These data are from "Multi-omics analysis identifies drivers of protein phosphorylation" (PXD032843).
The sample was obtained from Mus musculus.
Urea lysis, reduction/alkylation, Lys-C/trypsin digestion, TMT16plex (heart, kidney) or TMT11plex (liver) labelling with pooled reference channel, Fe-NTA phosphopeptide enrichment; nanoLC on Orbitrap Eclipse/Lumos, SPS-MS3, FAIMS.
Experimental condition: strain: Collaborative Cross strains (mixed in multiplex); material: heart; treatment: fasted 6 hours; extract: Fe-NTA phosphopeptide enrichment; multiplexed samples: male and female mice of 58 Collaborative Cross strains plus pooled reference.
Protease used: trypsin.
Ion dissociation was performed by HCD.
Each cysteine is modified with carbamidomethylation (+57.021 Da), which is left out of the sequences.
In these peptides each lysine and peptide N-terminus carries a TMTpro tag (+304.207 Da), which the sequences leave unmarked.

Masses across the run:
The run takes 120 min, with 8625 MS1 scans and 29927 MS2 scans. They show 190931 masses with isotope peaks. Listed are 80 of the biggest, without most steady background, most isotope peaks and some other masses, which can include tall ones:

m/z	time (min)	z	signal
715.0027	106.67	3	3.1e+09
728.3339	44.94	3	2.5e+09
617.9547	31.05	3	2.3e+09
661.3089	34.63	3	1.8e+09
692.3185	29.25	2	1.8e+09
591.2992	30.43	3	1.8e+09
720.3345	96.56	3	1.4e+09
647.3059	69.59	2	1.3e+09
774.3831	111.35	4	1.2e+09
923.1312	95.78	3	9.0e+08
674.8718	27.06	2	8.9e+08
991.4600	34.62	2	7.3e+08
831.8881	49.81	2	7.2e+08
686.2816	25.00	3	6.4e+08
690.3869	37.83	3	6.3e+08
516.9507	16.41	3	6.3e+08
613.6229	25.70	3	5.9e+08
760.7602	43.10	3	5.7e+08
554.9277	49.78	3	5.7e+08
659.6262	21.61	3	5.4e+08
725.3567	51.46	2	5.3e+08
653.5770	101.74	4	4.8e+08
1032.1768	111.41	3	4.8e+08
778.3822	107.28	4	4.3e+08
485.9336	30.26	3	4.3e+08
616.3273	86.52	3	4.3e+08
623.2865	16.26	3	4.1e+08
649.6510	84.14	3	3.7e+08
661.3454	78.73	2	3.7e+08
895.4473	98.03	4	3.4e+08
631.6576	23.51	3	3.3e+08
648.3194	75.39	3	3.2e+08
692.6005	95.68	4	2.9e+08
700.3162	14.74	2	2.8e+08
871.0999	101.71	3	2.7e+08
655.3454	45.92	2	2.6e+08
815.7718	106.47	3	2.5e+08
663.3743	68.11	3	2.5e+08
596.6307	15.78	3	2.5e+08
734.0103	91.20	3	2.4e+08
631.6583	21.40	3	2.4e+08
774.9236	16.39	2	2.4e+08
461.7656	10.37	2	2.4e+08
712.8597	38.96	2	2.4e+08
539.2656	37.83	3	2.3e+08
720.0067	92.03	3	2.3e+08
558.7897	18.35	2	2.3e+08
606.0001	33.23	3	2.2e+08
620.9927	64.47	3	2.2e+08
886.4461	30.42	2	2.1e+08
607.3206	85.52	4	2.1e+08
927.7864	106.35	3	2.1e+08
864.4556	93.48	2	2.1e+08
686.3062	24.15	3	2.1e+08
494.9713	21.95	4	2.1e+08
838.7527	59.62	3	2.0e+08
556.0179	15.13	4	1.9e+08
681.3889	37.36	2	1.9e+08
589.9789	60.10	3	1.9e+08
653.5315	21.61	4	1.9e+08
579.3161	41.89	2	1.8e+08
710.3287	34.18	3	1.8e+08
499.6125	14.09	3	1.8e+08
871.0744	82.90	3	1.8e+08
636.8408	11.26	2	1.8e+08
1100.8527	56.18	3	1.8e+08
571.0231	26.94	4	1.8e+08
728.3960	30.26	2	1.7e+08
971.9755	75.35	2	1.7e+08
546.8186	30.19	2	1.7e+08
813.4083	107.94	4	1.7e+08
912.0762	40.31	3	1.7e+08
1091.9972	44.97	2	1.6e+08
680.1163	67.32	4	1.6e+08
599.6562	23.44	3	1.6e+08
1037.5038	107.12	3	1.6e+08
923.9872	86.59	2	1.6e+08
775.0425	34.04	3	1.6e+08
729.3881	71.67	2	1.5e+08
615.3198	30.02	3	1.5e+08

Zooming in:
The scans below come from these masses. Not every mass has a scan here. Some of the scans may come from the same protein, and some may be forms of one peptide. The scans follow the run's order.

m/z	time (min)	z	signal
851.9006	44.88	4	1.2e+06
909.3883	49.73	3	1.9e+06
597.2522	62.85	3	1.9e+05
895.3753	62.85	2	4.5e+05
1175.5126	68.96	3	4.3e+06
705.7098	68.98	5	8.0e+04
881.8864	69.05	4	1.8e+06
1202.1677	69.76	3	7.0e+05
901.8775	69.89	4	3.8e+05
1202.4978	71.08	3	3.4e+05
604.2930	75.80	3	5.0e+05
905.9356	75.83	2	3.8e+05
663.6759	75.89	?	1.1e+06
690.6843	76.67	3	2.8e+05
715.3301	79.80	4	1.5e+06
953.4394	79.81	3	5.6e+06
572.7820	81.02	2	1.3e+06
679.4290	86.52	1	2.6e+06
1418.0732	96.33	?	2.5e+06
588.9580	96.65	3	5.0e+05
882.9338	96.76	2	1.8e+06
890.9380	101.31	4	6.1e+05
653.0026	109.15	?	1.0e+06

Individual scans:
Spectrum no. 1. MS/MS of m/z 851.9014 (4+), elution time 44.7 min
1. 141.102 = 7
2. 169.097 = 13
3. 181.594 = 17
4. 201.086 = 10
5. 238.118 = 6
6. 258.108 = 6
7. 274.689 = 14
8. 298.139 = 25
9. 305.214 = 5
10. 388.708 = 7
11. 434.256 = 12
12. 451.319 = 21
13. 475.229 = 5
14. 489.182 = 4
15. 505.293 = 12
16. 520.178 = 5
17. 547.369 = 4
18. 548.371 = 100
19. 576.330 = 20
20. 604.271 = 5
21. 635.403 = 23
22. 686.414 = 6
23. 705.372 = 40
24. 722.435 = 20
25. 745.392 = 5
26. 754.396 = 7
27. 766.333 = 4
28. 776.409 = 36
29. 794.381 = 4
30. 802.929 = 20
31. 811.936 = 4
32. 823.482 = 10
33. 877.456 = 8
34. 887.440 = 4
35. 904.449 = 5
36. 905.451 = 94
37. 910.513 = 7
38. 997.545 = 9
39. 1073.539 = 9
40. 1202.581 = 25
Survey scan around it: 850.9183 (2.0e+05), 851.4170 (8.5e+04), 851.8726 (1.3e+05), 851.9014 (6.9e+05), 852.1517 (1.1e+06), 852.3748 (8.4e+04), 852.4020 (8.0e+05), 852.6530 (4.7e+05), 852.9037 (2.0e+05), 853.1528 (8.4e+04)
Proposed peptide: EAAEAEPAEPSS[+79.9663]PAAEAEGASASSTSSPK (70%); or EAAEAEPAEPS[+79.9663]SPAAEAEGASASSTSSPK (15%); or EAAEAEPAEPSSPAAEAEGAS[+79.9663]ASSTSSPK (15%)
Too few site-determining ions to place the modification firmly.
Identified fragments for the first candidate: 141.102 (internal PA-CO), 169.097 (internal PA), 201.086 (internal AE), 258.108 (internal AEG), 274.689 (y2²⁺), 298.139 (internal AEP), 305.214 (whole tag), 434.256 (b1), 451.319 (y1), 505.293 (b2), 520.178 (internal PSS[+79.9663]PA), 548.371 (y2), 576.330 (b3), 635.403 (y3), 705.372 (b4), 722.435 (y4), 776.409 (b5), 823.482 (y5), 877.456 (a6), 887.440 (b6-H2O), 905.451 (b6), 910.513 (y6), 997.545 (y7), 1073.539 (b8), 1202.581 (b9)

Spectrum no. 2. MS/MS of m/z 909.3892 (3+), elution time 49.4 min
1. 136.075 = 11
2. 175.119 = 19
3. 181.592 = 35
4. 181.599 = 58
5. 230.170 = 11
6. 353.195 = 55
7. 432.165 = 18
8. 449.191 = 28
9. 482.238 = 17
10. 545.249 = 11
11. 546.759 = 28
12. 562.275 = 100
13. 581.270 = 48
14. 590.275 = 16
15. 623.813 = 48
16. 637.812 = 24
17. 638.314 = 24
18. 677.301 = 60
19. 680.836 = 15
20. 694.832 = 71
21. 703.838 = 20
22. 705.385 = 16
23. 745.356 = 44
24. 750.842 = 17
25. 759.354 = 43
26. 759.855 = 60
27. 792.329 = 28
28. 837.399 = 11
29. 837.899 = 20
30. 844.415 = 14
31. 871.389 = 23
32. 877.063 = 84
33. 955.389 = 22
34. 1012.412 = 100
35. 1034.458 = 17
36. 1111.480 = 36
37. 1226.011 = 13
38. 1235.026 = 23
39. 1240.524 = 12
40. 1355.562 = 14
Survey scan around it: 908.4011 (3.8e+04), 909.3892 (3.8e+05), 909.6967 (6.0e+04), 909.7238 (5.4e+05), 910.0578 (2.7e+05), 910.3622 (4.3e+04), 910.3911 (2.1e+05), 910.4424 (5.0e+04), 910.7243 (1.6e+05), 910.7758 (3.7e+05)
Proposed peptide: REDEEES[+79.9663]LNEVGYDDIGGCR (99%)
Identified fragments: 136.075 (imm Y), 175.119 (y1), 353.195 (b3²⁺), 432.165 (y4-NH3), 449.191 (y4), 482.238 (b5²⁺), 545.249 (y5-NH3), 546.759 (b6²⁺), 562.275 (y5), 581.270 (b7-H3PO4²⁺), 637.812 (b8-H3PO4²⁺), 638.314 (b8-H3PO4²⁺ isotope), 677.301 (y6), 694.832 (b9-H3PO4²⁺), 705.385 (b3), 759.354 (b10-H3PO4²⁺), 759.855 (b10-H3PO4²⁺ isotope), 792.329 (y7), 837.399 (b12-H3PO4²⁺), 837.899 (b12-H3PO4²⁺ isotope), 955.389 (y8), 1012.412 (y9), 1111.480 (y10), 1240.524 (y11), 1355.562 (b8-NH3)

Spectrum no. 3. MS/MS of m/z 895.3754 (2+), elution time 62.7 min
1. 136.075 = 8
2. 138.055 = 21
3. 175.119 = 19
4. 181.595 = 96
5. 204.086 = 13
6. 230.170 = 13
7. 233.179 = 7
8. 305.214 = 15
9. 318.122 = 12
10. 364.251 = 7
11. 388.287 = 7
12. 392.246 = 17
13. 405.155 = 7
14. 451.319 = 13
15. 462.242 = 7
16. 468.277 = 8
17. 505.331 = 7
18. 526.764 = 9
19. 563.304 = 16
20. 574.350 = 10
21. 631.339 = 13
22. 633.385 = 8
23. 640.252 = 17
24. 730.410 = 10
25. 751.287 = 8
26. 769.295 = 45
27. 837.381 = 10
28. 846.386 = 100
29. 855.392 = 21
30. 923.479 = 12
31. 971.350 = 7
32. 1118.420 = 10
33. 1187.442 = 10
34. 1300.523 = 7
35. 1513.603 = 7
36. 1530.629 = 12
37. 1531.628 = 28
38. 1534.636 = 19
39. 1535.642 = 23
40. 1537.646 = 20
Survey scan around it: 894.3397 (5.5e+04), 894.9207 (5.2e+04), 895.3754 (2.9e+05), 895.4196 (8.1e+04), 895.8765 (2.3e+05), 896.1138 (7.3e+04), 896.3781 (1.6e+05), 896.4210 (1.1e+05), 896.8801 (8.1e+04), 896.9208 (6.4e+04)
Proposed peptide: SLS[+79.9663]FSDEMSSCR (99%)
Identified fragments: 175.119 (y1), 305.214 (whole tag), 318.122 (y2-NH3), 364.251 (a1), 392.246 (b1), 405.155 (y3-NH3), 505.331 (b2), 574.350 (b3-H3PO4), 640.252 (y5), 751.287 (y6-H2O), 769.295 (y6), 846.386 (p-H3PO4²⁺), 923.479 (b6-H3PO4), 971.350 (y8), 1118.420 (y9), 1187.442 (y10-H3PO4), 1300.523 (y11-H3PO4)

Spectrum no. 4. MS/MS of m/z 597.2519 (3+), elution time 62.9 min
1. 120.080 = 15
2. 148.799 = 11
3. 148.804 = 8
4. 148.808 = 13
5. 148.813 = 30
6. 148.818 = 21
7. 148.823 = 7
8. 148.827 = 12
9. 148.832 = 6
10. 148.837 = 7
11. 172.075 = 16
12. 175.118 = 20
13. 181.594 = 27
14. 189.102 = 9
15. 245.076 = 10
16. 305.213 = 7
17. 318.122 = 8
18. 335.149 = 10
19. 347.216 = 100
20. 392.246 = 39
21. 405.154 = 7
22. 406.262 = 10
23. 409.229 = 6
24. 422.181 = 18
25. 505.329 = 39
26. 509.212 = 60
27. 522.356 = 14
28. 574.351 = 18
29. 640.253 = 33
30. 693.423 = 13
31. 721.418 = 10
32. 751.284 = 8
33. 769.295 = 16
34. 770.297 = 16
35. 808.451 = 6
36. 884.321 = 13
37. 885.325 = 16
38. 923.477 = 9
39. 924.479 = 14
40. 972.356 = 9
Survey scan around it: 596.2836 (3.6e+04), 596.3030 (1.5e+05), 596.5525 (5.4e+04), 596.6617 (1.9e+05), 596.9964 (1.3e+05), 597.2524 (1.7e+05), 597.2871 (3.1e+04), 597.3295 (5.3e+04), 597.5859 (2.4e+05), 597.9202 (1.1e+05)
The same neutral mass as scan 3, at another charge and at about the same time. Recurring here: scan 3's b1, b2, y1, y5 and y6.
Proposed peptide: SLS[+79.9663]FSDEMSSCR (80%); or SLSFS[+79.9663]DEMSSCR (20%)
Too few site-determining ions to place the modification firmly.
Identified fragments for the first candidate: 120.080 (imm F), 175.118 (y1), 245.076 (internal DE), 305.213 (whole tag), 318.122 (y2-NH3), 335.149 (y2), 392.246 (b1), 405.154 (y3-NH3), 422.181 (y3), 505.329 (b2), 509.212 (y4), 574.351 (b3-H3PO4), 640.253 (y5), 721.418 (b4-H3PO4), 751.284 (y6-H2O), 769.295 (y6), 808.451 (b5-H3PO4), 884.321 (y7), 923.477 (b6-H3PO4)

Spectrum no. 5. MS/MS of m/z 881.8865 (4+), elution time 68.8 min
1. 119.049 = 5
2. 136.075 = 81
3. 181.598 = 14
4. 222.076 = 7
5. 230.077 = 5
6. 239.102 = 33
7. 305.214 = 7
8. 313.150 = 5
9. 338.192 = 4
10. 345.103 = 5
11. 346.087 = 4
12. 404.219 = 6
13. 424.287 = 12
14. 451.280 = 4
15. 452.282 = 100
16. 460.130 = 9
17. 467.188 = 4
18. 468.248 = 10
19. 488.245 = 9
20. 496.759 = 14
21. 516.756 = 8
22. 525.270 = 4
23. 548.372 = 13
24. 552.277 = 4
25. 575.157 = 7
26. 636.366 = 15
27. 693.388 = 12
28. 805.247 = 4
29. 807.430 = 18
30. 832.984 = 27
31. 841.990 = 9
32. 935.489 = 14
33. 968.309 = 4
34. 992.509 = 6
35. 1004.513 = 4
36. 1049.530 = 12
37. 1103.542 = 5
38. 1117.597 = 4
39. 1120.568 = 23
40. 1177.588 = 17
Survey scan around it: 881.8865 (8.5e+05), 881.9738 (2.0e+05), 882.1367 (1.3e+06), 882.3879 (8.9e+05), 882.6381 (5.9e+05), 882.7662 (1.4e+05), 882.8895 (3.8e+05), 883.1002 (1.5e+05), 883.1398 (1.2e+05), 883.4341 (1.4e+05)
Proposed peptide: FPSGNQGGAGPSQGSGGGTGGSVYTEDNDDDLYG (90%)
Identified fragments: 136.075 (imm Y), 230.077 (internal DN), 239.102 (y2), 305.214 (whole tag), 313.150 (internal PSQ), 345.103 (internal DND), 346.087 (internal DDD), 424.287 (a1), 452.282 (b1), 460.130 (internal DNDD), 636.366 (b3), 693.388 (b4), 807.430 (b5), 935.489 (b6), 992.509 (b7), 1049.530 (b8), 1103.542 (b9-NH3), 1120.568 (b9), 1177.588 (b10)

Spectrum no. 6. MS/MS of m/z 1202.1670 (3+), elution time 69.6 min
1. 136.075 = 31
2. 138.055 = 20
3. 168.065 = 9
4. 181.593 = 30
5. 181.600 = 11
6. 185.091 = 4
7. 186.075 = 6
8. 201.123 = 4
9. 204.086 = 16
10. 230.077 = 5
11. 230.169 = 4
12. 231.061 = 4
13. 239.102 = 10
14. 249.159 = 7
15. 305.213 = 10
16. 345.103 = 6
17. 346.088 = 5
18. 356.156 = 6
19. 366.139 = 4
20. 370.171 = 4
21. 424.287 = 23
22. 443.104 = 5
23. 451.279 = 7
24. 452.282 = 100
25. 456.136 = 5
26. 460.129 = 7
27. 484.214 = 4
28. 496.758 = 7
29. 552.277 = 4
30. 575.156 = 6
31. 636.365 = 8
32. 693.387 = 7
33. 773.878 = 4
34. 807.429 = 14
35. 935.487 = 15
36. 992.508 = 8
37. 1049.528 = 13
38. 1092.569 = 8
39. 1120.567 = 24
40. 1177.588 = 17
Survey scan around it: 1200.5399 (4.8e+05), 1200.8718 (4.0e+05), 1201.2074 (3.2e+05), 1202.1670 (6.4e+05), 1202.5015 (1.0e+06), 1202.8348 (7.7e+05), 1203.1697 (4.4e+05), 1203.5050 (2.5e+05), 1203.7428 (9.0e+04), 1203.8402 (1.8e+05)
Proposed peptide: FPSGNQGGAGPSQGSGGGTGGS[+79.9663]VYTEDNDDDLYG (30%); or FPSGNQGGAGPSQGS[+79.9663]GGGTGGSVYTEDNDDDLYG (15%); or FPSGNQGGAGPSQGSGGGTGGSVYT[+79.9663]EDNDDDLYG (15%); or FPSGNQGGAGPSQGSGGGT[+79.9663]GGSVYTEDNDDDLYG (15%)
Too few site-determining ions to place the modification firmly.
Identified fragments for the first candidate: 136.075 (imm Y), 185.091 (internal PS), 230.077 (internal DN), 231.061 (internal DD), 239.102 (y2), 305.213 (whole tag), 345.103 (internal DND), 346.088 (internal DDD), 356.156 (internal PSGN), 370.171 (internal GPSQ), 424.287 (a1), 452.282 (b1), 460.129 (internal DNDD), 484.214 (internal PSGNQ), 636.365 (b3), 693.387 (b4), 807.429 (b5), 935.487 (b6), 992.508 (b7), 1049.528 (b8), 1092.569 (a9), 1120.567 (b9), 1177.588 (b10)

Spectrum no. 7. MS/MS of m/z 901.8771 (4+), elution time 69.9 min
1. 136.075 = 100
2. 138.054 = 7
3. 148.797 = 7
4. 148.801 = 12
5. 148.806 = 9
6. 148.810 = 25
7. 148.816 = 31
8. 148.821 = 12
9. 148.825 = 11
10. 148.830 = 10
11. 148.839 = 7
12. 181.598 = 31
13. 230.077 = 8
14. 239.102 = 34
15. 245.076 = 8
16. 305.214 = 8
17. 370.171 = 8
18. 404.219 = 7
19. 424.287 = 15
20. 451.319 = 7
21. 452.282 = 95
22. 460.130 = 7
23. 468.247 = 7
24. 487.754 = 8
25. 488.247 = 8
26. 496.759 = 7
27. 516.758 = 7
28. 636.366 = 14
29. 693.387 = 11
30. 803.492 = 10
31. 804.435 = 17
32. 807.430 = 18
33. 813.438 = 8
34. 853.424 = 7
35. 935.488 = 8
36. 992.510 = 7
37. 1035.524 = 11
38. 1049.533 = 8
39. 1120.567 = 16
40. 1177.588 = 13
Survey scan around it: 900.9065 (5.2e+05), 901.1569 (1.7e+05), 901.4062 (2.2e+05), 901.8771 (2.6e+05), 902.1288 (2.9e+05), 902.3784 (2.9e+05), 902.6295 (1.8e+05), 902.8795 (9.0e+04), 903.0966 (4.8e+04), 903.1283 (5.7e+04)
Proposed peptide: FPSGNQGGAGPSQGSGGGTGGS[+79.9663]VYTEDNDDDLYG (25%); or FPSGNQGGAGPSQGS[+79.9663]GGGTGGSVYTEDNDDDLYG (20%); or FPSGNQGGAGPS[+79.9663]QGSGGGTGGSVYTEDNDDDLYG (20%); or FPSGNQGGAGPSQGSGGGTGGSVYT[+79.9663]EDNDDDLYG (10%)
Too few site-determining ions to place the modification firmly.
Identified fragments for the first candidate: 136.075 (imm Y), 230.077 (internal DN), 239.102 (y2), 245.076 (internal ED), 305.214 (whole tag), 370.171 (internal GPSQ), 424.287 (a1), 452.282 (b1), 460.130 (internal DNDD), 636.366 (b3), 693.387 (b4), 807.430 (b5), 935.488 (b6), 992.510 (b7), 1049.533 (b8), 1120.567 (b9), 1177.588 (b10)

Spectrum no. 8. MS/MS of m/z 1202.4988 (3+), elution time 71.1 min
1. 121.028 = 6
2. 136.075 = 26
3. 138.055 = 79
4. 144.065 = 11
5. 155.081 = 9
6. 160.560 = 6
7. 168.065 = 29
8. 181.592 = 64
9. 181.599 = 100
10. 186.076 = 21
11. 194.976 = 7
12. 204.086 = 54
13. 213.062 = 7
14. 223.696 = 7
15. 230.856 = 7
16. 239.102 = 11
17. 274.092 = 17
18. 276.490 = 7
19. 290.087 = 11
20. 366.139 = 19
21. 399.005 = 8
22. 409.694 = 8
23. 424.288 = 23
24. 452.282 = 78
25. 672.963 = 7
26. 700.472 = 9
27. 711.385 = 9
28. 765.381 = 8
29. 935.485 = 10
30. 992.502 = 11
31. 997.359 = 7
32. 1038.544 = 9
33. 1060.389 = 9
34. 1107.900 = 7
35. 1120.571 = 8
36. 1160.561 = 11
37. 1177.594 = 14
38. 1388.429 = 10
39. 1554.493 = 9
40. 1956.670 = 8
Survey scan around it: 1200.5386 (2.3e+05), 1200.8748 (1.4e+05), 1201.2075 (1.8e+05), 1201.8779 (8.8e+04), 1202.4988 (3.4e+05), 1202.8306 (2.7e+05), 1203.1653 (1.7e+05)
Proposed peptide: FPSGNQGGAGPSQGSGGGTGGS[+79.9663]VYTEDNDDDLYG at M+1 (15%); or FPSGNQGGAGPS[+79.9663]QGSGGGTGGSVYTEDNDDDLYG at M+1 (15%); or FPSGNQGGAGPSQGS[+79.9663]GGGTGGSVYTEDNDDDLYG at M+1 (10%); or FPSGNQGGAGPSQGSGGGT[+79.9663]GGSVYTEDNDDDLYG at M+1 (5%)
Too few site-determining ions to place the modification firmly.
Identified fragments for the first candidate: 136.075 (imm Y), 239.102 (y2), 424.288 (a1), 452.282 (b1), 935.485 (b6), 992.502 (b7), 1120.571 (b9), 1160.561 (b10-NH3), 1177.594 (b10)

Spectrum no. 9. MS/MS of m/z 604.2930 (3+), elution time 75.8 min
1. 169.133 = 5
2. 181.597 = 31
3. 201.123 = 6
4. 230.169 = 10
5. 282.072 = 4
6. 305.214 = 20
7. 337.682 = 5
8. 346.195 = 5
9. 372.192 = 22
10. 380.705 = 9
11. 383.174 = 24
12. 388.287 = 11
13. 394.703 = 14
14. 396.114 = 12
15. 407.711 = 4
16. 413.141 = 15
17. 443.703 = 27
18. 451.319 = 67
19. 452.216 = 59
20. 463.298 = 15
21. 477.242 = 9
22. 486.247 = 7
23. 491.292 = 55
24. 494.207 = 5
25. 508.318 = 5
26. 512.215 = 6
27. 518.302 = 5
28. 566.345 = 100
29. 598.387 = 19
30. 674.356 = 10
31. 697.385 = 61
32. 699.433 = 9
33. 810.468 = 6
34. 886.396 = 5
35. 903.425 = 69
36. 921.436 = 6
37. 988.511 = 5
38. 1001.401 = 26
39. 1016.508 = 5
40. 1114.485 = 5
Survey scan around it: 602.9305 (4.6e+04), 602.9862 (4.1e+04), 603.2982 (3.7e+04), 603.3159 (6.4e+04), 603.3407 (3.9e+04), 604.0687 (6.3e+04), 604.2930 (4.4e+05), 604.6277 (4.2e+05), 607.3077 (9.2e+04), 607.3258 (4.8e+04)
Proposed peptide: WNS[+79.9663]NDLMDK (99%)
Identified fragments: 305.214 (whole tag), 451.319 (y1), 463.298 (a1), 491.292 (b1), 566.345 (y2), 674.356 (b3-H3PO4), 697.385 (y3), 810.468 (y4), 903.425 (b5-H3PO4), 1001.401 (b5), 1016.508 (b6-H3PO4), 1114.485 (b6)

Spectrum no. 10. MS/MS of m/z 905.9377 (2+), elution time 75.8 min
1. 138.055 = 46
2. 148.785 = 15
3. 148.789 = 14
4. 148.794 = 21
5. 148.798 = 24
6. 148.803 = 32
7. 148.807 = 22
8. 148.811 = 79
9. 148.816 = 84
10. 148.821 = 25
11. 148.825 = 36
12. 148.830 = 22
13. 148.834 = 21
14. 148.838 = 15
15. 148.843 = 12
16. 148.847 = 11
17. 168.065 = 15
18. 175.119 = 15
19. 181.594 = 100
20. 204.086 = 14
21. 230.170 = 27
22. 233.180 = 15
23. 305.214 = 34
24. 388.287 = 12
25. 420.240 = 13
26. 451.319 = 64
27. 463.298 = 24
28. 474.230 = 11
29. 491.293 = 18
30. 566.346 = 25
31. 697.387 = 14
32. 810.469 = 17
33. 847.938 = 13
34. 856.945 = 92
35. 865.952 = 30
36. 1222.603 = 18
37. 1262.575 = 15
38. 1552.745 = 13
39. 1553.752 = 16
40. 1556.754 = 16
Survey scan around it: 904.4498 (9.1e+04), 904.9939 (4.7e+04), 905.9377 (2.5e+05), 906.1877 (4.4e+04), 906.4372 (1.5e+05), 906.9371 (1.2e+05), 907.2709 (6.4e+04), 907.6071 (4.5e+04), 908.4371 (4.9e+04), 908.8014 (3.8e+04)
Same neutral mass as scan 9, in a different charge state and at about the same time. Recurring here: that scan's b1, y1, y2, y3 and y4.
Proposed peptide: WNS[+79.9663]NDLMDK (99%)
Identified fragments: 305.214 (whole tag), 451.319 (y1), 463.298 (a1), 491.293 (b1), 566.346 (y2), 697.387 (y3), 810.469 (y4), 856.945 (p-H3PO4²⁺), 1222.603 (y8-H3PO4), 1262.575 (b8-H3PO4)

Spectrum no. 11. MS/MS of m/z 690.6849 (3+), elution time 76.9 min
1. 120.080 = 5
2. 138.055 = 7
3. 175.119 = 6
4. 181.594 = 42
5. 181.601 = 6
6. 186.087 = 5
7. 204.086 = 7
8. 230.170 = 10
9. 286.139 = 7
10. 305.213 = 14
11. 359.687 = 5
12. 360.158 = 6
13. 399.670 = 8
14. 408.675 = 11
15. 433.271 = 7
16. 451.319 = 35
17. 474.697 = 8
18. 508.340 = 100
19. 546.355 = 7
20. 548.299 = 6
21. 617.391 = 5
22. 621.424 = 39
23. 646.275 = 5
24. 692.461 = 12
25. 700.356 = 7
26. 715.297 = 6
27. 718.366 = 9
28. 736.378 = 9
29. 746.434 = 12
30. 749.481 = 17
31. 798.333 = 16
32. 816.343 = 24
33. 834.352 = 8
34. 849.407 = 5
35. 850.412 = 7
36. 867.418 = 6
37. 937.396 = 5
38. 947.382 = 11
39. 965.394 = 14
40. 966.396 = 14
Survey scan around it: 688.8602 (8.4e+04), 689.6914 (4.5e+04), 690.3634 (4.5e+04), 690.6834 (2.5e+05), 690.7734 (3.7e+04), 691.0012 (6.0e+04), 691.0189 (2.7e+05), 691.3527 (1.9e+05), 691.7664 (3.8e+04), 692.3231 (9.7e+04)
Proposed peptide: SS[+79.9663]SSTMLDGAGALGK (50%); or SSS[+79.9663]STMLDGAGALGK (25%); or S[+79.9663]SSSTMLDGAGALGK (20%)
Too few site-determining ions to place the modification firmly.
Identified fragments for the first candidate: 186.087 (internal GAG), 286.139 (internal LDG), 305.213 (whole tag), 360.158 (internal MLD), 451.319 (y1), 508.340 (y2), 548.299 (b3-H3PO4), 621.424 (y3), 646.275 (b3), 692.461 (y4), 715.297 (b4-H2O), 736.378 (b5-H3PO4), 749.481 (y5), 816.343 (b5-H2O), 834.352 (b5), 867.418 (b6-H3PO4), 937.396 (a6), 947.382 (b6-H2O), 965.394 (b6), 966.396 (b6 isotope)

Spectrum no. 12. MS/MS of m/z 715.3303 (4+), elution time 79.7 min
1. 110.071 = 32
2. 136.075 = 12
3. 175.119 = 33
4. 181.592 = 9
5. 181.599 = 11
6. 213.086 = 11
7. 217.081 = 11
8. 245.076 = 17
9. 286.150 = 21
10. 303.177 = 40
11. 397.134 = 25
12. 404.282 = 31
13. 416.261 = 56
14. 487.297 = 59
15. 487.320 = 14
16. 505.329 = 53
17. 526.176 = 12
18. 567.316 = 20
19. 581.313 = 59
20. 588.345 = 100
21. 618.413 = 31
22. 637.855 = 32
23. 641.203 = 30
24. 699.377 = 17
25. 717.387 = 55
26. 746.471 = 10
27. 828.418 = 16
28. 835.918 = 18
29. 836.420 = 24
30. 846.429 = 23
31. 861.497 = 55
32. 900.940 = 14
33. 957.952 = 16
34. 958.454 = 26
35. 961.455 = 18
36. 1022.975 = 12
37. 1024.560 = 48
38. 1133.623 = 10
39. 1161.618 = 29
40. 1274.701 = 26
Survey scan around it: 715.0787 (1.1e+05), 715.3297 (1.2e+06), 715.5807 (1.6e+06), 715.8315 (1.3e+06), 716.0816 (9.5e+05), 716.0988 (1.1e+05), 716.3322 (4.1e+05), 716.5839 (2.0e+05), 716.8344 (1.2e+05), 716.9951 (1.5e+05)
Proposed peptide: VTLQDYHLPDS[+79.9663]DEDEETAIQR (99%)
Identified fragments: 110.071 (imm H), 136.075 (imm Y), 175.119 (y1), 213.086 (internal PD), 217.081 (internal DE-CO), 245.076 (internal DE), 286.150 (y2-NH3), 303.177 (y2), 404.282 (b1), 416.261 (y3), 487.297 (y4), 487.320 (b2-H2O), 505.329 (b2), 581.313 (b7²⁺), 588.345 (y5), 618.413 (b3), 637.855 (b8²⁺), 699.377 (y6-H2O), 717.387 (y6), 746.471 (b4), 828.418 (y7-H2O), 835.918 (b12-H3PO4²⁺), 836.420 (b12-H3PO4²⁺ isotope), 846.429 (y7), 861.497 (b5), 957.952 (b14-H3PO4²⁺), 958.454 (b14-H3PO4²⁺ isotope), 961.455 (y8), 1024.560 (b6), 1133.623 (a7), 1161.618 (b7), 1274.701 (b8)

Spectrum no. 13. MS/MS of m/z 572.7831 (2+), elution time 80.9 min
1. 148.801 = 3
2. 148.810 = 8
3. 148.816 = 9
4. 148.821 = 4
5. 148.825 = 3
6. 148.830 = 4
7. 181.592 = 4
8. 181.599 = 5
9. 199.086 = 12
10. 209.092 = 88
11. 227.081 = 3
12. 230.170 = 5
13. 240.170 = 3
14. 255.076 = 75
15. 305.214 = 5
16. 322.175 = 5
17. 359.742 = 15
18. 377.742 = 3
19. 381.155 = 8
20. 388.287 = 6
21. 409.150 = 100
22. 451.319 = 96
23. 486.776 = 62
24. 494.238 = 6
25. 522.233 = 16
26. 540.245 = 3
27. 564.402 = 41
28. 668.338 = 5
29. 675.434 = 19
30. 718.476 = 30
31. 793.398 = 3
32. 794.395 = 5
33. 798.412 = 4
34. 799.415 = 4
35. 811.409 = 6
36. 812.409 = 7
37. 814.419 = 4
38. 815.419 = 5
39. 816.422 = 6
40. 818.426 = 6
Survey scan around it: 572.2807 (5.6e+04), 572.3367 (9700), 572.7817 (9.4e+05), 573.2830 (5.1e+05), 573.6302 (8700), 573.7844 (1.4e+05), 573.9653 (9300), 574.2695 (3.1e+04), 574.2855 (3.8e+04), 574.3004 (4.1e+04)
Proposed peptide: no confident match

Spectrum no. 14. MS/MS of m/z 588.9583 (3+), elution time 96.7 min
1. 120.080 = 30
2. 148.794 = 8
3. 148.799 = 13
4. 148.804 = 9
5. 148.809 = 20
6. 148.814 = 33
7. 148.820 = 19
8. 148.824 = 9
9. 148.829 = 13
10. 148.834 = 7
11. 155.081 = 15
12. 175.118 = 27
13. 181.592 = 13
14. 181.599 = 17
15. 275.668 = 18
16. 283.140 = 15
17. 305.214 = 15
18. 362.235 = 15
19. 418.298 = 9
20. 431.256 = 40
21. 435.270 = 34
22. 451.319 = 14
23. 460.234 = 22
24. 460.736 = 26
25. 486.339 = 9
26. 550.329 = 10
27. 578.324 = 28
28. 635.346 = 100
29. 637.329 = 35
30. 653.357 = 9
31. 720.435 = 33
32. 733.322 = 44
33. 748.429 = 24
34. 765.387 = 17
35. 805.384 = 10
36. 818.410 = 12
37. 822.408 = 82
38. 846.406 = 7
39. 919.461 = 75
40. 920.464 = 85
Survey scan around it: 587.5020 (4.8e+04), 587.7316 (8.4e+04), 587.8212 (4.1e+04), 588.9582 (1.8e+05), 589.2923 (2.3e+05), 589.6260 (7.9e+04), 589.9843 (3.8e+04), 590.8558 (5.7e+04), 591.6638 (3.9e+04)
Proposed peptide: GS[+79.9663]FGLPGQSDFLR (99%)
Identified fragments: 120.080 (imm F), 155.081 (internal PG), 175.118 (y1), 283.140 (internal PGQ), 305.214 (whole tag), 362.235 (b1), 431.256 (b2-H3PO4), 435.270 (y3), 460.234 (y8²⁺), 578.324 (b3-H3PO4), 635.346 (b4-H3PO4), 637.329 (y5), 733.322 (b4), 748.429 (b5-H3PO4), 765.387 (y6), 805.384 (y7-NH3), 818.410 (a5), 822.408 (y7), 846.406 (b5), 919.461 (y8), 920.464 (y8 isotope)

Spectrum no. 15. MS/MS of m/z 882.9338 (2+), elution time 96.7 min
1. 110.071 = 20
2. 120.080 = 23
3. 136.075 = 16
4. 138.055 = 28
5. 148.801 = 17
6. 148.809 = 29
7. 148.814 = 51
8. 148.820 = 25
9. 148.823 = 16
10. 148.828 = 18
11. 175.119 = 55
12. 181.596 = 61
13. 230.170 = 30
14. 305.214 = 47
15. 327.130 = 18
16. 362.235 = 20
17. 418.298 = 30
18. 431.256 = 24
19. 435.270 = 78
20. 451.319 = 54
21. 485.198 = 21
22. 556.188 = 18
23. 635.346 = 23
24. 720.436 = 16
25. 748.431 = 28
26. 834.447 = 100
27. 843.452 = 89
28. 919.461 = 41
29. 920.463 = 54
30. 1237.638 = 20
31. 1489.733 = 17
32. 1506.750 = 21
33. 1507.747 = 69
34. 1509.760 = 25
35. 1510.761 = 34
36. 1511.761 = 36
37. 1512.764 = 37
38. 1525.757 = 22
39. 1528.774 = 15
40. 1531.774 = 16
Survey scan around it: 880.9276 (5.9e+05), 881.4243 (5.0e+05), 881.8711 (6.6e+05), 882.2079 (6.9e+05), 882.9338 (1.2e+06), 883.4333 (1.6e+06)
Same neutral mass as scan 14, at another charge and at about the same time. The peaks in common include that scan's b1, y1, y3 and y8.
Proposed peptide: GS[+79.9663]FGLPGQSDFLR (99%)
Identified fragments: 120.080 (imm F), 175.119 (y1), 305.214 (whole tag), 362.235 (b1), 431.256 (b2-H3PO4), 435.270 (y3), 485.198 (internal PGQSD), 635.346 (b4-H3PO4), 748.431 (b5-H3PO4), 919.461 (y8)

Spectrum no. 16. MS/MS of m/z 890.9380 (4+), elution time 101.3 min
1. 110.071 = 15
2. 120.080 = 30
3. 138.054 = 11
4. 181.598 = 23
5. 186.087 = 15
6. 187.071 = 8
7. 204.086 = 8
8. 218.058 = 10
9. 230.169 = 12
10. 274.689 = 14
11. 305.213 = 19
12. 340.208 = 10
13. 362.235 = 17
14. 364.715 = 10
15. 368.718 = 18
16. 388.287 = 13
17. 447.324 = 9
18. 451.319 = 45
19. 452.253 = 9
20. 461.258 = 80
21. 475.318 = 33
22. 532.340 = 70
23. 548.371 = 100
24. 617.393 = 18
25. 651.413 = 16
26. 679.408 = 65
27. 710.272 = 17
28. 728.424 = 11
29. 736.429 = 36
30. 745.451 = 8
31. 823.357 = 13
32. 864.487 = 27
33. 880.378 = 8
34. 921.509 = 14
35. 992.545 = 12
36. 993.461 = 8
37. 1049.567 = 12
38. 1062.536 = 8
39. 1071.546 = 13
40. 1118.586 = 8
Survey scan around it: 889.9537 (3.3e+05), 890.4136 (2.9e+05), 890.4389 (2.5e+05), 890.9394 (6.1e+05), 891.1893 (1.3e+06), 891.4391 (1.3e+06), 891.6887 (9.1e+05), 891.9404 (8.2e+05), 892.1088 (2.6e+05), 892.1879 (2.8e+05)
Proposed peptide: HQPVM[+15.9949]AHNIS[+79.9663]AY[+79.9663]LREARGGPSIDEK (30%); or HQPVM[+15.9949]AHNIS[+79.9663]AYLREARGGPS[+79.9663]IDEK (25%); or HQPVM[+15.9949]AHNISAY[+79.9663]LREARGGPS[+79.9663]IDEK (5%)
Too few site-determining ions to place the modification firmly.
Identified fragments for the first candidate: 110.071 (imm H), 305.213 (whole tag), 451.319 (y1), 992.545 (y6), 1049.567 (y7)

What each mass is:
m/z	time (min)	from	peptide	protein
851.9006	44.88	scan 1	EAAEAEPAEPSS[+79.9663]PAAEAEGASASSTSSPK (site uncertain)	Marcks
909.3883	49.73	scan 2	REDEEES[+79.9663]LNEVGYDDIGGCR	Vcp
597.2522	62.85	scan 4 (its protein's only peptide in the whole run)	SLS[+79.9663]FSDEMSSCR (site uncertain)	Fam53b (rests on one peptide)
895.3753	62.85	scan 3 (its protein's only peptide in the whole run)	SLS[+79.9663]FSDEMSSCR	Fam53b (rests on one peptide)
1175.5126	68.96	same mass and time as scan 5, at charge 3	FPSGNQGGAGPSQGSGGGTGGSVYTEDNDDDLYG	Vcp
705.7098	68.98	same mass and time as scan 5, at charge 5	FPSGNQGGAGPSQGSGGGTGGSVYTEDNDDDLYG	Vcp
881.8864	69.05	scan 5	FPSGNQGGAGPSQGSGGGTGGSVYTEDNDDDLYG	Vcp
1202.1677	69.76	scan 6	FPSGNQGGAGPSQGSGGGTGGS[+79.9663]VYTEDNDDDLYG (only a guess)	Vcp, if the peptide is right
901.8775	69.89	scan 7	FPSGNQGGAGPSQGSGGGTGGS[+79.9663]VYTEDNDDDLYG (only a guess)	Vcp, if the peptide is right
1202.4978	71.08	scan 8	FPSGNQGGAGPSQGSGGGTGGS[+79.9663]VYTEDNDDDLYG at M+1 (only a guess)	Vcp, if the peptide is right
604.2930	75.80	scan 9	WNS[+79.9663]NDLMDK	Pitpnm2
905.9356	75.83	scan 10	WNS[+79.9663]NDLMDK	Pitpnm2
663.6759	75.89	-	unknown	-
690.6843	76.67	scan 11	SS[+79.9663]SSTMLDGAGALGK (site uncertain)	Pitpnm2
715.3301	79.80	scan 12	VTLQDYHLPDS[+79.9663]DEDEETAIQR	Zfyve19
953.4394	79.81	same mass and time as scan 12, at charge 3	VTLQDYHLPDS[+79.9663]DEDEETAIQR	Zfyve19
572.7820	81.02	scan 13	unknown	-
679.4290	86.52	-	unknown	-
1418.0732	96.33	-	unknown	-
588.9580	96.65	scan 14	GS[+79.9663]FGLPGQSDFLR	Pitpnm2
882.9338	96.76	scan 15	GS[+79.9663]FGLPGQSDFLR	Pitpnm2
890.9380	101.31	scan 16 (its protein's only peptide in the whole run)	HQPVM[+15.9949]AHNIS[+79.9663]AY[+79.9663]LREARGGPSIDEK (only a guess)	Cnbd1, if the peptide is right (rests on one peptide)
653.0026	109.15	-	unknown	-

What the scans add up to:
- Scans 2 and 5: 2 peptides of Transitional endoplasmic reticulum ATPase (Vcp, Q01853). These scans cover residues 191-210 and 773-806 of its 806 residues. Scans 6, 7 and 8 may belong here too.
- Scans 9, 10, 11, 14 and 15: 3 peptides of Membrane-associated phosphatidylinositol transfer protein 2 (Pitpnm2, Q6ZPQ6). These scans cover residues 363-371, 686-700 and 1262-1274 of its 1335 residues.